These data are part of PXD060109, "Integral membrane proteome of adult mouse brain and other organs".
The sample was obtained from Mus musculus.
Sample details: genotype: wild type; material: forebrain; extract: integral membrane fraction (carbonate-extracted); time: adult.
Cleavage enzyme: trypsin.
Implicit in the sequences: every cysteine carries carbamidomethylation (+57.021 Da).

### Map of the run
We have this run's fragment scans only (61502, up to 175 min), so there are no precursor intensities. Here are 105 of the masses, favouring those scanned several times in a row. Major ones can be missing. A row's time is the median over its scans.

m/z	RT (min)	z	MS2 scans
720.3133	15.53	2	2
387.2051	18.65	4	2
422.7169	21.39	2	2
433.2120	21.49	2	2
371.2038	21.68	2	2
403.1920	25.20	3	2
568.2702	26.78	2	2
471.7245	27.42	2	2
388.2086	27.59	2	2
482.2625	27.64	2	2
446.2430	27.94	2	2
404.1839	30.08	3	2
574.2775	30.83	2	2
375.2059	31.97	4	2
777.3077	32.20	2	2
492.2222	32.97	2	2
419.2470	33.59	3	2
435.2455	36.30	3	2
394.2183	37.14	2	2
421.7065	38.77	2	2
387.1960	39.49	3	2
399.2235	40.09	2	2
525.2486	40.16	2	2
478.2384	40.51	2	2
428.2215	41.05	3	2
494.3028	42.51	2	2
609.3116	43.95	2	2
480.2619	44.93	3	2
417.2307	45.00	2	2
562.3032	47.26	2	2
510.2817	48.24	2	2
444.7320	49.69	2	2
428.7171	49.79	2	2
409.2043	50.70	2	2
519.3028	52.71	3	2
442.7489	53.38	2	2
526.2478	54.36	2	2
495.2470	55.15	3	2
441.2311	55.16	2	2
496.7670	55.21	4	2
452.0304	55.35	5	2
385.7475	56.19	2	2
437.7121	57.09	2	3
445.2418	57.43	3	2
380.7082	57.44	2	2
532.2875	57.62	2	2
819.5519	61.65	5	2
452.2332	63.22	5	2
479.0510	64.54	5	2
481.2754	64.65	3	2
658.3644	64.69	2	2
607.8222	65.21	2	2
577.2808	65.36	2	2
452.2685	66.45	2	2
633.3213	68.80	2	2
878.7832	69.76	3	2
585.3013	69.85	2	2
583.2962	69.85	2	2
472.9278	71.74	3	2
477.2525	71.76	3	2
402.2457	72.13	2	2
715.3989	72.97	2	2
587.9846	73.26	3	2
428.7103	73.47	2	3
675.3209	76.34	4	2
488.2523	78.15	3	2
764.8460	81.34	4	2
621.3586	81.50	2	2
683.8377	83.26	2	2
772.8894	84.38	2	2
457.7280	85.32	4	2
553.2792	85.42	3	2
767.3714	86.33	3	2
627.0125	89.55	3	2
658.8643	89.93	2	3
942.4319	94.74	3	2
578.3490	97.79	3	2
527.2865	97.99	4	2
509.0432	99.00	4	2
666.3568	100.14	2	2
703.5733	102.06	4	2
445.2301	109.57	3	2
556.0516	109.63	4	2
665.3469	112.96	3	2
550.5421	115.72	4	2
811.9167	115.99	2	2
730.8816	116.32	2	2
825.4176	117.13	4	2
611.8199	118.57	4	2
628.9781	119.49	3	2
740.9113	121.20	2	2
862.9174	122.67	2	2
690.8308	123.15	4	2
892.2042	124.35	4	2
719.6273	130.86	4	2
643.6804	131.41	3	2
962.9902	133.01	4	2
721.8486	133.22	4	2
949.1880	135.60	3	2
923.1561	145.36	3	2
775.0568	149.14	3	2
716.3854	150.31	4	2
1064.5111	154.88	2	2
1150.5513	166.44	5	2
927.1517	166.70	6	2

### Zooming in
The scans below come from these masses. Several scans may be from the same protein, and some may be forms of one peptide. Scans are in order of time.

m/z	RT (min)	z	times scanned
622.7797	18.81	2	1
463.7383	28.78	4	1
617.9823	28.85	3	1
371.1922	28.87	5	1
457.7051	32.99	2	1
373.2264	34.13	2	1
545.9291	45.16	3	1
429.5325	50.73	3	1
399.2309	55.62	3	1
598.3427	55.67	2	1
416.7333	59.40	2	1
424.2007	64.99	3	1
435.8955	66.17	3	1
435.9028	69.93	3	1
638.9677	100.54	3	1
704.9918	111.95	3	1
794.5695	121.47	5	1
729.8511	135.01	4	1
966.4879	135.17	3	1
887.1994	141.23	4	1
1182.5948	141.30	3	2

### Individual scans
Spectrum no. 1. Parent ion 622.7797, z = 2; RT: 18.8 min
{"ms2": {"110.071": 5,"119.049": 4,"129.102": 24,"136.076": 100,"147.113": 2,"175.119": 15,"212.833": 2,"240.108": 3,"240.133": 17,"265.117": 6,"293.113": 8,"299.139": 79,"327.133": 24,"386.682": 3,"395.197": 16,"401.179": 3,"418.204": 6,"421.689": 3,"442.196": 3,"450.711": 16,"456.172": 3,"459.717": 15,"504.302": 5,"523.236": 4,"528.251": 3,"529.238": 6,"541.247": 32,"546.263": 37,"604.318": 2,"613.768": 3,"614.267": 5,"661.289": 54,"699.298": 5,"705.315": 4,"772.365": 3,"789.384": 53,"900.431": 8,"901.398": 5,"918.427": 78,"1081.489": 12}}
Marked peaks: [(175.119, "y1 +R"), (418.204, "y3 +NE"), (546.263, "y4 +Q"), (661.289, "y5 +D"), (789.384, "y6 +K"), (395.197, "y6++"), (918.427, "y7 +E"), (459.717, "y7++"), (1081.489, "y8 +Y"), (541.247, "y8++"), (327.133, "b2 +YY"), (456.172, "b3 +E"), (699.298, "b5 +KD"), (401.179, "y3-NH3"), (528.251, "y4-H2O"), (529.238, "y4-NH3"), (772.365, "y6-NH3"), (386.682, "y6-NH3++"), (901.398, "y7-NH3"), (450.711, "y7-H2O++"), (299.139, "a2"), (614.267, "parent-NH3++"), (265.117, "YE-CO internal"), (293.113, "YE internal"), (136.076, "imm Y")]
Hits:
* YYEKDQNER (very strong, 99%)

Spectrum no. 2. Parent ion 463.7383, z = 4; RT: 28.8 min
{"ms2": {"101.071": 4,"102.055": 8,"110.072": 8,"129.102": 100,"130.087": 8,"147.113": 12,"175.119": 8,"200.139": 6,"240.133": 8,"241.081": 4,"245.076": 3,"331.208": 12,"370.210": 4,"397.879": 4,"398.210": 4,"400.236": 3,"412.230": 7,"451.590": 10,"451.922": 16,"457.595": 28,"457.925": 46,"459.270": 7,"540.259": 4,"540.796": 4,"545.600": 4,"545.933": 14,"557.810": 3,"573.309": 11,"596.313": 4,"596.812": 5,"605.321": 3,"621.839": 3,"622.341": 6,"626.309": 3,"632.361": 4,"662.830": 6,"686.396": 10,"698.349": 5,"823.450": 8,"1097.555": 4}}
Marked peaks: [(175.119, "y1 +R"), (331.208, "y3 +GV"), (459.270, "y4 +Q"), (573.309, "y5 +N"), (686.396, "y6 +L"), (823.450, "y7 +H"), (412.230, "y7++"), (540.796, "y9++ +EK"), (605.321, "y10++ +E"), (662.830, "y11++ +D"), (698.349, "y12++ +A"), (200.139, "b2 +AK"), (596.313, "y10-H2O++"), (596.812, "y10-NH3++"), (101.071, "imm Q"), (102.055, "imm E"), (110.072, "imm H")]
Hits:
* AKQEADEEKHLNQGVR (very strong, 99%)

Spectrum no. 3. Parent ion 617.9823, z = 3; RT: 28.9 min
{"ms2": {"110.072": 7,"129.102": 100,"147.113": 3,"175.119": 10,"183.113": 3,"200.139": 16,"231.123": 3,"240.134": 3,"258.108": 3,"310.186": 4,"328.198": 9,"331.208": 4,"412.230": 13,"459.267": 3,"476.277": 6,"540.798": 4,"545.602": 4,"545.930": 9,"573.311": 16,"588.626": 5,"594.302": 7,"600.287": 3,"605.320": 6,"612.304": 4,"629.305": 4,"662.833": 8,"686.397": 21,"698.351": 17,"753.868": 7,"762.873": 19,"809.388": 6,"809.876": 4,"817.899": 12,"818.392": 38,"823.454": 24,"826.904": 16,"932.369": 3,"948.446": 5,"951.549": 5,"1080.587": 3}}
The same neutral mass as scan 2, at another charge and at about the same time. Shared peaks include scan 2's y5, y6, y7, y7++, y9++, y10++, y11++ and y12++.
Marked peaks: [(175.119, "y1 +R"), (331.208, "y3 +GV"), (459.267, "y4 +Q"), (573.311, "y5 +N"), (686.397, "y6 +L"), (823.454, "y7 +H"), (412.230, "y7++"), (951.549, "y8 +K"), (476.277, "y8++"), (1080.587, "y9 +E"), (540.798, "y9++"), (605.320, "y10++ +E"), (662.833, "y11++ +D"), (698.351, "y12++ +A"), (762.873, "y13++ +E"), (826.904, "y14++ +Q"), (594.302, "y15+++ +K"), (200.139, "b2 +AK"), (328.198, "b3 +Q"), (753.868, "y13-H2O++"), (817.899, "y14-H2O++"), (818.392, "y14-NH3++"), (183.113, "b2-NH3"), (310.186, "b3-H2O"), (612.304, "parent-NH3+++"), (258.108, "QE internal"), (110.072, "imm H")]
Hits:
* AKQEADEEKHLNQGVR (very strong, 99%)

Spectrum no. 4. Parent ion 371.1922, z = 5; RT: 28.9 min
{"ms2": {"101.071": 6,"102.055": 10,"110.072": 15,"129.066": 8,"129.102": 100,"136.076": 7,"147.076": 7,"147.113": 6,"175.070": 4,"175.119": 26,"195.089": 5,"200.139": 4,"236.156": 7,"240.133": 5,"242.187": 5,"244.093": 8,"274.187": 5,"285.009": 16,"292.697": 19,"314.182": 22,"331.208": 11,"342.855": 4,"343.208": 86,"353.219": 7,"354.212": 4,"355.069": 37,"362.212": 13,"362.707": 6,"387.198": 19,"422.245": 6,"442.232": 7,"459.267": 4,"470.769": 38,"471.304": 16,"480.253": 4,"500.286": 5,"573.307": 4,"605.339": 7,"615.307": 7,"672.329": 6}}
Same neutral mass as scan 3, at another charge and at about the same time. The peaks in common include that scan's b2, y1, y3, y4 and y5.
Marked peaks: [(175.119, "y1 +R"), (274.187, "y2 +V"), (331.208, "y3 +G"), (459.267, "y4 +Q"), (573.307, "y5 +N"), (442.232, "y11+++"), (200.139, "b2 +AK"), (314.182, "y3-NH3"), (101.071, "imm Q"), (102.055, "imm E"), (110.072, "imm H")]
Hits:
* AKQEADEEKHLNQGVR (strong, 90%)
Probably mixed in: AGDLPDR/2 at m/z 372.19, with b2 129.066, b3 244.093, y3 387.198, y4 500.286, y5 615.307, y6 672.329

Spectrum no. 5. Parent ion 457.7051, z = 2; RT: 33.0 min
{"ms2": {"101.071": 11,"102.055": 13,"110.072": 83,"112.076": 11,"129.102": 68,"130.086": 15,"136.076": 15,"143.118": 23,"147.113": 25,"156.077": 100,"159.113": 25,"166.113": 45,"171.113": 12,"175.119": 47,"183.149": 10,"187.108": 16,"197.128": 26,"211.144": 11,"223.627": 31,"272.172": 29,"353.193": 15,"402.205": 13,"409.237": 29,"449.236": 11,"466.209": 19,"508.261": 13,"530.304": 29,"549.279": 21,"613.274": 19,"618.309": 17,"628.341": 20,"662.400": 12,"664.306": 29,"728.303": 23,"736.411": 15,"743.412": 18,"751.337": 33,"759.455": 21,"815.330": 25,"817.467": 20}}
Marked peaks: [(175.119, "y1 +R"), (466.209, "y4 +GM[Oxidation]S"), (613.274, "y5 +F"), (728.303, "y6 +D"), (815.330, "y7 +S"), (187.108, "b2 +VS"), (549.279, "y5-CH4SO"), (664.306, "y6-CH4SO"), (751.337, "y7-CH4SO"), (159.113, "a2")]
Hits:
* VSDFGM[Oxidation]SR (very strong, 99%)

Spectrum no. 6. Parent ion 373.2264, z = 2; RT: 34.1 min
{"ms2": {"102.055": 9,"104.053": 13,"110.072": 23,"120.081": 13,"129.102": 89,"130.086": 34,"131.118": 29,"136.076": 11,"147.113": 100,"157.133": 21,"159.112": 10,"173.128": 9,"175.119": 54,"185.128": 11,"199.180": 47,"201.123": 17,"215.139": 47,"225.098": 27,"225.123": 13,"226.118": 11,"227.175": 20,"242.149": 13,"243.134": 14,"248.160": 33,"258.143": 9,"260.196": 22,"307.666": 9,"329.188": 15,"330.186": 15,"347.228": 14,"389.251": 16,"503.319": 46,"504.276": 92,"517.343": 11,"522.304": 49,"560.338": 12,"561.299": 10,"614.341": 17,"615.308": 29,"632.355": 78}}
Marked peaks: [(147.113, "y1 +K"), (248.160, "y2 +T"), (347.228, "y3 +V"), (503.319, "y5 +GV"), (632.355, "y6 +E"), (243.134, "b2 +LE"), (129.102, "y1-H2O"), (130.086, "y1-NH3"), (225.123, "b2-H2O"), (215.139, "a2"), (102.055, "imm E")]
Hits:
* LEGVVTK (very strong, 98%)

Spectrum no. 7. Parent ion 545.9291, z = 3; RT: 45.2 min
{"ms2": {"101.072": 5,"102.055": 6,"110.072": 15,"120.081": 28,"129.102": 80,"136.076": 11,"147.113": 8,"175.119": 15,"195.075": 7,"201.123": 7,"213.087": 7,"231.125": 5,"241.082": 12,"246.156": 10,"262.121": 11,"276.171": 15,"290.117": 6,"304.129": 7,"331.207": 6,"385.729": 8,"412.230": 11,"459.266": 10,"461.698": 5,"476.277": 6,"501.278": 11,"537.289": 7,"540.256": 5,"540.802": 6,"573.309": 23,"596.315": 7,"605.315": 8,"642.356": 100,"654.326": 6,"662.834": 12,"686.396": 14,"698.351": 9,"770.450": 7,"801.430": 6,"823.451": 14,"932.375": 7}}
Relative to scan 2, this peptide measures about 216.16 Da lighter. Shared peaks include that scan's y5, y6, y7, y7++, y9++, y10++, y11++ and y12++.
Marked peaks: [(175.119, "y1 +R"), (331.207, "y3 +GV"), (459.266, "y4 +Q"), (573.309, "y5 +N"), (686.396, "y6 +L"), (823.451, "y7 +H"), (412.230, "y7++"), (476.277, "y8++ +K"), (540.802, "y9++ +E"), (605.315, "y10++ +E"), (662.834, "y11++ +D"), (698.351, "y12++ +A"), (241.082, "b2 +[Gln->pyro-Glu]-QE"), (596.315, "y10-H2O++"), (654.326, "y11-NH3++"), (932.375, "b8-H2O"), (213.087, "a2"), (540.256, "parent-NH3+++"), (101.072, "imm Q"), (102.055, "imm E"), (110.072, "imm H")]
Hits:
* [Gln->pyro-Glu]-QEADEEKHLNQGVR (very strong, 99%)

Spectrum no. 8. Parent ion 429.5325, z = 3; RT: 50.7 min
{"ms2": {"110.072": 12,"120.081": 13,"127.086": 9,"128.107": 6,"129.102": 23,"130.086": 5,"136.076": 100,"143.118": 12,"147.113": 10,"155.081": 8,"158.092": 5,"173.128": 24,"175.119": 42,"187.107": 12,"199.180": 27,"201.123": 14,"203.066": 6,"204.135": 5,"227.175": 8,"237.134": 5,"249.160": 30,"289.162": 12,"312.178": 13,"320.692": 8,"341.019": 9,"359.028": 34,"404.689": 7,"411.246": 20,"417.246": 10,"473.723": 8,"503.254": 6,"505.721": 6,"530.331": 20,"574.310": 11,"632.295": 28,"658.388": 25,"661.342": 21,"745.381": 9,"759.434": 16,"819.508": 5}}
Marked peaks: [(175.119, "y1 +R"), (312.178, "y2 +H"), (411.246, "y3 +V"), (574.310, "y4 +Y"), (661.342, "y5 +S"), (404.689, "y6++ +M[Oxidation]"), (505.721, "y8++ +SD"), (158.092, "y1-NH3"), (473.723, "y8-CH4SO++"), (249.160, "a2"), (173.128, "LS-CO internal"), (201.123, "LS internal"), (203.066, "SD internal"), (237.134, "VH internal"), (110.072, "imm H"), (136.076, "imm Y")]
Hits:
* YLSDM[Oxidation]SYVHR (very strong, 99%)

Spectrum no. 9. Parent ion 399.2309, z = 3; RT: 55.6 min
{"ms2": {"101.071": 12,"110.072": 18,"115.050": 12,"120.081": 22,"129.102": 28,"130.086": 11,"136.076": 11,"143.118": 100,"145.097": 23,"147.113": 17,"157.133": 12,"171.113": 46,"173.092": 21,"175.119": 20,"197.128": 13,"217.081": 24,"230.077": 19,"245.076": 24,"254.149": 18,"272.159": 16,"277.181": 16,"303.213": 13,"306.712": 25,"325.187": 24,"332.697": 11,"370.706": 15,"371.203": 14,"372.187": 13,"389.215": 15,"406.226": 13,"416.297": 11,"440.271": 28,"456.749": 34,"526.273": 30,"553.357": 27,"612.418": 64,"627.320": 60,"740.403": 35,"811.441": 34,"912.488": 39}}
Marked peaks: [(147.113, "y1 +K"), (389.215, "y3 +QN"), (526.273, "y4 +H"), (627.320, "y5 +T"), (740.403, "y6 +I"), (370.706, "y6++"), (811.441, "y7 +A"), (406.226, "y7++"), (912.488, "y8 +T"), (456.749, "y8++"), (171.113, "b2 +IG"), (129.102, "y1-H2O"), (130.086, "y1-NH3"), (371.203, "y3-H2O"), (372.187, "y3-NH3"), (143.118, "a2"), (145.097, "TA-CO internal"), (173.092, "TA internal"), (254.149, "GIT-H2O internal"), (272.159, "GIT internal"), (101.071, "imm Q"), (110.072, "imm H")]
Hits:
* IGITAITHQNK (very strong, 99%)

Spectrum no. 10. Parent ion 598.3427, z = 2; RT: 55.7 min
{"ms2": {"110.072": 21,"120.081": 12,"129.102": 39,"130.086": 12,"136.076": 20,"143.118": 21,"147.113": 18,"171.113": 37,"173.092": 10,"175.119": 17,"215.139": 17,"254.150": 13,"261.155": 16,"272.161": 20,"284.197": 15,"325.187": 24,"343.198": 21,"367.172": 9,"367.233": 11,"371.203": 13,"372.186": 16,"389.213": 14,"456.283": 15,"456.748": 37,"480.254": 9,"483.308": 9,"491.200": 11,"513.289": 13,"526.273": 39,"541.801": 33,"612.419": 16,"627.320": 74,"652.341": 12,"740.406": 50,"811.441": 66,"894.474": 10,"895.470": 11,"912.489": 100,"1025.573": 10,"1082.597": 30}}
The same neutral mass as scan 9, in a different charge state and at about the same time. Recurring here: that scan's y1, y3, y4, y5, y6, y7, y8 and y8++.
Marked peaks: [(147.113, "y1 +K"), (261.155, "y2 +N"), (389.213, "y3 +Q"), (526.273, "y4 +H"), (627.320, "y5 +T"), (740.406, "y6 +I"), (811.441, "y7 +A"), (912.489, "y8 +T"), (456.748, "y8++"), (1025.573, "y9 +I"), (513.289, "y9++"), (1082.597, "y10 +G"), (541.801, "y10++"), (171.113, "b2 +IG"), (284.197, "b3 +I"), (456.283, "b5 +TA"), (129.102, "y1-H2O"), (130.086, "y1-NH3"), (371.203, "y3-H2O"), (372.186, "y3-NH3"), (894.474, "y8-H2O"), (895.470, "y8-NH3"), (367.233, "b4-H2O"), (143.118, "a2"), (173.092, "TA internal"), (215.139, "IT internal"), (254.150, "GIT-H2O internal"), (272.161, "GIT internal"), (343.198, "GITA internal"), (367.172, "THQ internal"), (480.254, "ITHQ internal"), (110.072, "imm H")]
Hits:
* IGITAITHQNK (very strong, 99%)

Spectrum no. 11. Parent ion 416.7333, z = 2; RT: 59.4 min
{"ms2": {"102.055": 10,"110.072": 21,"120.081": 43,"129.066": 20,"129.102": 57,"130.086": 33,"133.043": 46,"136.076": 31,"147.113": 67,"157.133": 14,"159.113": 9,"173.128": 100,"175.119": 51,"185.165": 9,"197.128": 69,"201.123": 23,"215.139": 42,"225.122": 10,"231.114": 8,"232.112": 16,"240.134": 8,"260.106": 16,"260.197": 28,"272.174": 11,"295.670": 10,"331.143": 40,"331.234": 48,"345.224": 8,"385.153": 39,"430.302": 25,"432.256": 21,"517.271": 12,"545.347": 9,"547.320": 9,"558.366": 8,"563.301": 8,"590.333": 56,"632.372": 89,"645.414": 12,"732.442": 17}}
Marked peaks: [(147.113, "y1 +K"), (260.197, "y2 +I"), (331.234, "y3 +A"), (430.302, "y4 +V"), (590.333, "y5 +C"), (295.670, "y5++"), (129.102, "y1-H2O"), (130.086, "y1-NH3"), (225.122, "b2-H2O"), (385.153, "b3-H2O"), (102.055, "a1"), (215.139, "a2"), (331.143, "CVA internal"), (133.043, "imm C(cam)")]
Hits:
* EICVAIK (strong, 95%)

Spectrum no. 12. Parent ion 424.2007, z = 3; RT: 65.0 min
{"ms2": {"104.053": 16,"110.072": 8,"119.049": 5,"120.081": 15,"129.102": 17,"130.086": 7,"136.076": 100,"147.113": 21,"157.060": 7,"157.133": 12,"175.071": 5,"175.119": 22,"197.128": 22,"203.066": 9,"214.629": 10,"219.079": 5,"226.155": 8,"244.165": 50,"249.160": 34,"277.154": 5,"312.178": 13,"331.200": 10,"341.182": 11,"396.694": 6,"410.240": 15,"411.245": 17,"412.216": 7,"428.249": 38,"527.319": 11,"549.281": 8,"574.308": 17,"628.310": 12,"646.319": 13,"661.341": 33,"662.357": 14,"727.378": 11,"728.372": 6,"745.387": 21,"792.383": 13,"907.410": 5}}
Compared with scan 8, the neutral mass is about 16.00 Da lighter. Shared peaks include scan 8's y1, y2, y3, y4 and y5. Moved by the same mass, divided by the ion's charge: that scan's y6++ to 396.694.
Marked peaks: [(175.119, "y1 +R"), (312.178, "y2 +H"), (411.245, "y3 +V"), (574.308, "y4 +Y"), (661.341, "y5 +S"), (792.383, "y6 +M"), (396.694, "y6++"), (907.410, "y7 +D"), (277.154, "b2 +YL"), (249.160, "a2"), (175.071, "SD-CO internal"), (203.066, "SD internal"), (219.079, "MS internal"), (104.053, "imm M"), (110.072, "imm H"), (136.076, "imm Y")]
Hits:
* YLSDMSYVHR (very strong, 99%)

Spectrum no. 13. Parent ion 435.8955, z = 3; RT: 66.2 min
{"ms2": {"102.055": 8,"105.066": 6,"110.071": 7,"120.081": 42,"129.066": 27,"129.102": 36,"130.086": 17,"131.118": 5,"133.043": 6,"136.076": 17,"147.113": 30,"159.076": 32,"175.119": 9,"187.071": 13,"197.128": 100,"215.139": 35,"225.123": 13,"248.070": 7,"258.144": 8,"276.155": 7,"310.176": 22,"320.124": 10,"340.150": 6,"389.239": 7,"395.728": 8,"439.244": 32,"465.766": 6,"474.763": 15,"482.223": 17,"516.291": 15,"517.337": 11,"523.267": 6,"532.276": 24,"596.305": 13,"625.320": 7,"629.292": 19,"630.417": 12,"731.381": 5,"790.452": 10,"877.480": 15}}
Marked peaks: [(147.113, "y1 +K"), (276.155, "y2 +E"), (389.239, "y3 +I"), (517.337, "y4 +K"), (630.417, "y5 +I"), (790.452, "y6 +C"), (395.728, "y6++"), (877.480, "y7 +S"), (439.244, "y7++"), (474.763, "y8++ +A"), (532.276, "y9++ +D"), (129.102, "y1-H2O"), (130.086, "y1-NH3"), (258.144, "y2-H2O"), (523.267, "y9-H2O++"), (225.123, "b2-H2O"), (340.150, "b3-H2O"), (102.055, "a1"), (215.139, "a2"), (133.043, "imm C(cam)")]
Hits:
* EIDASCIKIEK (very strong, 99%)

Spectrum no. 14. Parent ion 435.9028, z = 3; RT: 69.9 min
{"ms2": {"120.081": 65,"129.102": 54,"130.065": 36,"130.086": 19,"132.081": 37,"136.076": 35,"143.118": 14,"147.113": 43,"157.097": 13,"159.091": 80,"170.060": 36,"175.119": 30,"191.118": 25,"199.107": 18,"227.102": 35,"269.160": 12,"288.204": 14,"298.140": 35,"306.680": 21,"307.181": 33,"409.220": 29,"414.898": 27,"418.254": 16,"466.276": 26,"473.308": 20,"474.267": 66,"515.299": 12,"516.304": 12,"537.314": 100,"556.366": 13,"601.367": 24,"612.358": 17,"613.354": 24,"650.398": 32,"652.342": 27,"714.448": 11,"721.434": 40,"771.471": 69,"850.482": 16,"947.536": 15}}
Marked peaks: [(147.113, "y1 +K"), (466.276, "y3 +YR"), (537.314, "y4 +A"), (269.160, "y4++"), (650.398, "y5 +I"), (721.434, "y6 +A"), (850.482, "y7 +E"), (947.536, "y8 +P"), (474.267, "y8++"), (129.102, "y1-H2O"), (130.086, "y1-NH3"), (298.140, "APE internal"), (136.076, "imm Y"), (159.091, "imm W")]
Hits:
* WTAPEAIAYRK (very strong, 99%)

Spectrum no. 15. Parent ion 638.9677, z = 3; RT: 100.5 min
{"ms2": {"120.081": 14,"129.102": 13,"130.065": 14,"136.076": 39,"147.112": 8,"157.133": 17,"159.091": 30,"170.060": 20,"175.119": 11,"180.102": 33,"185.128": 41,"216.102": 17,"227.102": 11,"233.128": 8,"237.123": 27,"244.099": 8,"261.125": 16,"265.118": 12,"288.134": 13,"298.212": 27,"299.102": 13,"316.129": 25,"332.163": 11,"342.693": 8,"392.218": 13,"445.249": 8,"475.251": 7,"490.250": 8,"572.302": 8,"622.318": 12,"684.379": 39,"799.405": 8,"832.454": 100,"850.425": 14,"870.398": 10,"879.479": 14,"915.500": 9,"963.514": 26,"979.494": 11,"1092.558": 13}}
Marked peaks: [(175.119, "y1 +R"), (684.379, "y6"), (342.693, "y6++"), (799.405, "y7 +D"), (265.118, "b2 +TY"), (237.123, "a2"), (120.081, "imm F"), (136.076, "imm Y")]
Hits:
* TYVDPFTYEDPNQAVR (strong, 90%)
Probably mixed in: IALM[Oxidation]PLFQAEK/2 at m/z 638.85, with y1 147.112, b2 185.128, b3 298.212, b4 445.249, y4 475.251, y5 622.318, y7 832.454, y8 979.494

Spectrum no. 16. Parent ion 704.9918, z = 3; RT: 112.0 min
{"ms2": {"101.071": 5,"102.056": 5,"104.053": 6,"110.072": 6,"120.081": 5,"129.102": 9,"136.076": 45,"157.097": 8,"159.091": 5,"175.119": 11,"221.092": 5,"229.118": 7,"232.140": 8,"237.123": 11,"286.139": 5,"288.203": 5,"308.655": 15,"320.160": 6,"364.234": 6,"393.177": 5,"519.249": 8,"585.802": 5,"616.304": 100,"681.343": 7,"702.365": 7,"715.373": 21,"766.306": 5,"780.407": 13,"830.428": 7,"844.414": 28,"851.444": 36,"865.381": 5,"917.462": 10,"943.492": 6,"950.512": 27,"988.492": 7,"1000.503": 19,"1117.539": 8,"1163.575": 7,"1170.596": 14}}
Marked peaks: [(175.119, "y1 +R"), (288.203, "y2 +L"), (702.365, "y5 +NNW"), (830.428, "y6 +Q"), (917.462, "y7 +S"), (988.492, "y8 +A"), (1117.539, "y9 +E"), (393.177, "b3 +TYQ"), (766.306, "b6 +VCN"), (865.381, "b7 +V"), (237.123, "a2"), (101.071, "imm Q"), (102.056, "imm E"), (104.053, "imm M"), (136.076, "imm Y"), (159.091, "imm W")]
Hits:
* TYQVCNVMEASQNNWLR (very strong, 99%)
Probably mixed in: LLHMADVAVYGVEVPGTEGR/3 at m/z 705.03, with y2 232.140, b3 364.234, y5 519.249, y6 616.304, b6 681.343, y7 715.373, b7 780.407, y8 844.414, b8 851.444, b9 950.512, y10 1000.503, y11 1163.575, b11 1170.596

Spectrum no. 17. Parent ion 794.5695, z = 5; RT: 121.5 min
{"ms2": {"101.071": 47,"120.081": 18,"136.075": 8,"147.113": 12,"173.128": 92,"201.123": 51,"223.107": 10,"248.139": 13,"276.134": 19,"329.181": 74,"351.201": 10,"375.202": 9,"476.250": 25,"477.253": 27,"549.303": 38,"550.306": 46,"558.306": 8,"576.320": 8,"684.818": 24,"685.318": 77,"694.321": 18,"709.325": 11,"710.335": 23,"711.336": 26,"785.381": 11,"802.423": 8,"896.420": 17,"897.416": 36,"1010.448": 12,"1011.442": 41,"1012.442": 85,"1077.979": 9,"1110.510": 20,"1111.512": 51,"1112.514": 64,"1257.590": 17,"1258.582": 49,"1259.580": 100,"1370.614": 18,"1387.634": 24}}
Marked peaks: none made
Hits: not identified

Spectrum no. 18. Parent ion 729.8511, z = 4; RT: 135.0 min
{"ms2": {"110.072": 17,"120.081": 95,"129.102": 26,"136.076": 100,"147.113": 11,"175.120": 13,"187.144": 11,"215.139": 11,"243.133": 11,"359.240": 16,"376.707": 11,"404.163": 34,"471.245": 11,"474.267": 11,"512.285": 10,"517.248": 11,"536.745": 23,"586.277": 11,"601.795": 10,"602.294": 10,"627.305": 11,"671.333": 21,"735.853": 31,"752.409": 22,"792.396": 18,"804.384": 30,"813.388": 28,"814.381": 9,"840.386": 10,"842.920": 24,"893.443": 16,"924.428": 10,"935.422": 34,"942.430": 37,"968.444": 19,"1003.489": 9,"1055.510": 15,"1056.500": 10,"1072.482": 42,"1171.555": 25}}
Marked peaks: [(175.120, "y1 +R"), (359.240, "y3 +LA"), (474.267, "y4 +D"), (804.384, "y7 +SQD"), (935.422, "y8 +M"), (1072.482, "y9 +H"), (536.745, "y9++"), (1171.555, "y10 +V"), (586.277, "y10++"), (671.333, "y12++ +AV"), (735.853, "y13++ +E"), (792.396, "y14++ +L"), (842.920, "y15++ +T"), (893.443, "y16++ +T"), (1003.489, "y18++ +GY"), (840.386, "b7"), (968.444, "b9 +AG"), (627.305, "y11-NH3++"), (187.144, "TL-CO internal"), (215.139, "TL internal"), (243.133, "LE internal"), (110.072, "imm H"), (120.081, "imm F"), (136.076, "imm Y")]
Hits:
* YKDNFTAAGYTTLEAVVHMSQDDLAR (very strong, 99%)

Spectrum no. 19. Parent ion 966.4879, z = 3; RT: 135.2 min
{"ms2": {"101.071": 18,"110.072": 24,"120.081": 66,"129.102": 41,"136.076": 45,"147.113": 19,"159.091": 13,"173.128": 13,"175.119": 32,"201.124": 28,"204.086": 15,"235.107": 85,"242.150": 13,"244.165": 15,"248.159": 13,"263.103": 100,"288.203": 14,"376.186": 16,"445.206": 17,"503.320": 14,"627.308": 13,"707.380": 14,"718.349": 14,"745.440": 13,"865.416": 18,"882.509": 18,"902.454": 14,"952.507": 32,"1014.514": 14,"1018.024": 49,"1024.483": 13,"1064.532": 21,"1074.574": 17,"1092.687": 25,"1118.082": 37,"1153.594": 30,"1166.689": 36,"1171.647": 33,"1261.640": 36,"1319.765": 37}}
Compared with scan 6, this peptide measures about 2152.00 Da heavier. The peaks in common include that scan's y1, y2 and y5.
Marked peaks: [(147.113, "y1 +K"), (248.159, "y2 +T"), (503.320, "y5 +GVV"), (745.440, "y7 +LE"), (882.509, "y8 +H"), (1319.765, "y12"), (952.507, "y17++"), (1018.024, "y18++ +M"), (1074.574, "y19++ +I"), (1118.082, "y20++ +S"), (1153.594, "y21++ +A"), (1261.640, "y23++ +SE"), (263.103, "b2 +DF"), (376.186, "b3 +L"), (129.102, "y1-H2O"), (445.206, "b4-H2O"), (235.107, "a2"), (173.128, "LS-CO internal"), (201.124, "LS internal"), (101.071, "imm Q"), (110.072, "imm H"), (120.081, "imm F")]
Hits:
* DFLSEASIMGQFDHPNIIHLEGVVTK (very strong, 99%)

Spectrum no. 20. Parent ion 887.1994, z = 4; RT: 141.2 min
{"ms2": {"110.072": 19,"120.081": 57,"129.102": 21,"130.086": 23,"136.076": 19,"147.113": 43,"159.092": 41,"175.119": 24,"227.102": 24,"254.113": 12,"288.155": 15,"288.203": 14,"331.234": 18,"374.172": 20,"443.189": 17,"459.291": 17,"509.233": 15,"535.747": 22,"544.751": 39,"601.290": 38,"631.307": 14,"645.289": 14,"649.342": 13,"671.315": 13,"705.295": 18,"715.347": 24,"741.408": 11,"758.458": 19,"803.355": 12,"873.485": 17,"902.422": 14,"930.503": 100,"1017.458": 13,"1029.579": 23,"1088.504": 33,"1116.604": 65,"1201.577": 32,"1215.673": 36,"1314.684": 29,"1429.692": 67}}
Marked peaks: [(147.113, "y1 +K"), (331.234, "y3 +AI"), (459.291, "y4 +Q"), (758.458, "y6 +WL"), (873.485, "y7 +D"), (930.503, "y8 +G"), (1029.579, "y9 +V"), (1116.604, "y10 +S"), (1215.673, "y11 +V"), (1017.458, "b10"), (509.233, "b10++"), (1088.504, "b11 +A"), (544.751, "b11++"), (1201.577, "b12 +L"), (601.290, "b12++"), (1429.692, "b14 +LD"), (715.347, "b14++"), (129.102, "y1-H2O"), (130.086, "y1-NH3"), (535.747, "b11-H2O++"), (227.102, "PE internal"), (374.172, "PEF internal"), (631.307, "PEFSAV internal"), (645.289, "PSSPEF internal"), (120.081, "imm F"), (159.092, "imm W")]
Hits:
* TGSESSRPNTALLDPSSPEFSAVVSVGDWLQAIK (strong, 90%)

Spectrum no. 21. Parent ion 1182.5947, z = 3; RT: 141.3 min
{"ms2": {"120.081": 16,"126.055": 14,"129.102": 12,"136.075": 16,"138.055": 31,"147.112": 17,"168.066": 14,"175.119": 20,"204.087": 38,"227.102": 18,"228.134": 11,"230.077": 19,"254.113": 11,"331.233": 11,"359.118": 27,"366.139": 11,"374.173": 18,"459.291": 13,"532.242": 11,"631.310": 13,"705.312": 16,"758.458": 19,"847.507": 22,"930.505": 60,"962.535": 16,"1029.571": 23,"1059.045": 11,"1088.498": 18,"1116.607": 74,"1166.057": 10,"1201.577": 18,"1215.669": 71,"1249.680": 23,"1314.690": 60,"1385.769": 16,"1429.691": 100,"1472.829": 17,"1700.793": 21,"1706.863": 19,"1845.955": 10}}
Same neutral mass as scan 20, at another charge and at about the same time. Recurring here: that scan's y1, y3, y4, y6, y8, y9, y10 and y11.
Marked peaks: [(147.112, "y1 +K"), (331.233, "y3 +AI"), (459.291, "y4 +Q"), (758.458, "y6 +WL"), (930.505, "y8 +GD"), (1029.571, "y9 +V"), (1116.607, "y10 +S"), (1215.669, "y11 +V"), (1385.769, "y13 +AV"), (1472.829, "y14 +S"), (1845.955, "y17 +PEF"), (1059.045, "y20++ +PSS"), (705.312, "b7"), (1088.498, "b11"), (1201.577, "b12 +L"), (1429.691, "b14 +LD"), (1700.793, "b17 +PSS"), (1166.057, "b23++"), (129.102, "y1-H2O"), (227.102, "PE internal"), (374.173, "PEF internal"), (532.242, "PEFSA internal"), (631.310, "PEFSAV internal"), (120.081, "imm F")]
Hits:
* TGSESSRPNTALLDPSSPEFSAVVSVGDWLQAIK (strong, 90%)

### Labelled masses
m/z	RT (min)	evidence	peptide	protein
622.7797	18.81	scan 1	YYEKDQNER	Epha4
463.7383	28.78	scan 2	AKQEADEEKHLNQGVR	Epha4
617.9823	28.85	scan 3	AKQEADEEKHLNQGVR	Epha4
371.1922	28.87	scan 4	AKQEADEEKHLNQGVR	Epha4
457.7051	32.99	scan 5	VSDFGM[Oxidation]SR	Epha4
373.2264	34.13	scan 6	LEGVVTK	Epha4 (or a close relative)
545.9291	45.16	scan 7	[Gln->pyro-Glu]-QEADEEKHLNQGVR	Epha4
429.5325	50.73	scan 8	YLSDM[Oxidation]SYVHR	Epha4
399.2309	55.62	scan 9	IGITAITHQNK	Epha4
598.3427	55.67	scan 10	IGITAITHQNK	Epha4
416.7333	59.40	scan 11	EICVAIK	Epha4
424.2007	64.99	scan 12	YLSDMSYVHR	Epha4
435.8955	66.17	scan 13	EIDASCIKIEK	Epha4
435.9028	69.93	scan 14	WTAPEAIAYRK	Epha4 (or a close relative)
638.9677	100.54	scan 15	TYVDPFTYEDPNQAVR	Epha4
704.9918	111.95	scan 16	TYQVCNVMEASQNNWLR	Epha4
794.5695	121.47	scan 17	unassigned	-
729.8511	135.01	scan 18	YKDNFTAAGYTTLEAVVHMSQDDLAR	Epha4
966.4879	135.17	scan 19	DFLSEASIMGQFDHPNIIHLEGVVTK	Epha4
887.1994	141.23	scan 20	TGSESSRPNTALLDPSSPEFSAVVSVGDWLQAIK	Epha4
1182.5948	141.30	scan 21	TGSESSRPNTALLDPSSPEFSAVVSVGDWLQAIK	Epha4

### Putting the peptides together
- Scans 1, 2, 3, 4, 5, 6, 7, 8, 9, 10, 11, 12, 13, 14, 15, 16, 18, 19, 20 and 21: 15 peptides of Ephrin type-A receptor 4 (Epha4, Q03137). These scans cover residues 69-85, 478-486, 579-610, 615-625, 647-653, 666-691, 736-745, 762-769, 790-800, 891-924 and 928-964 of its 986 residues. 2 of the peptides could also come from a close relative.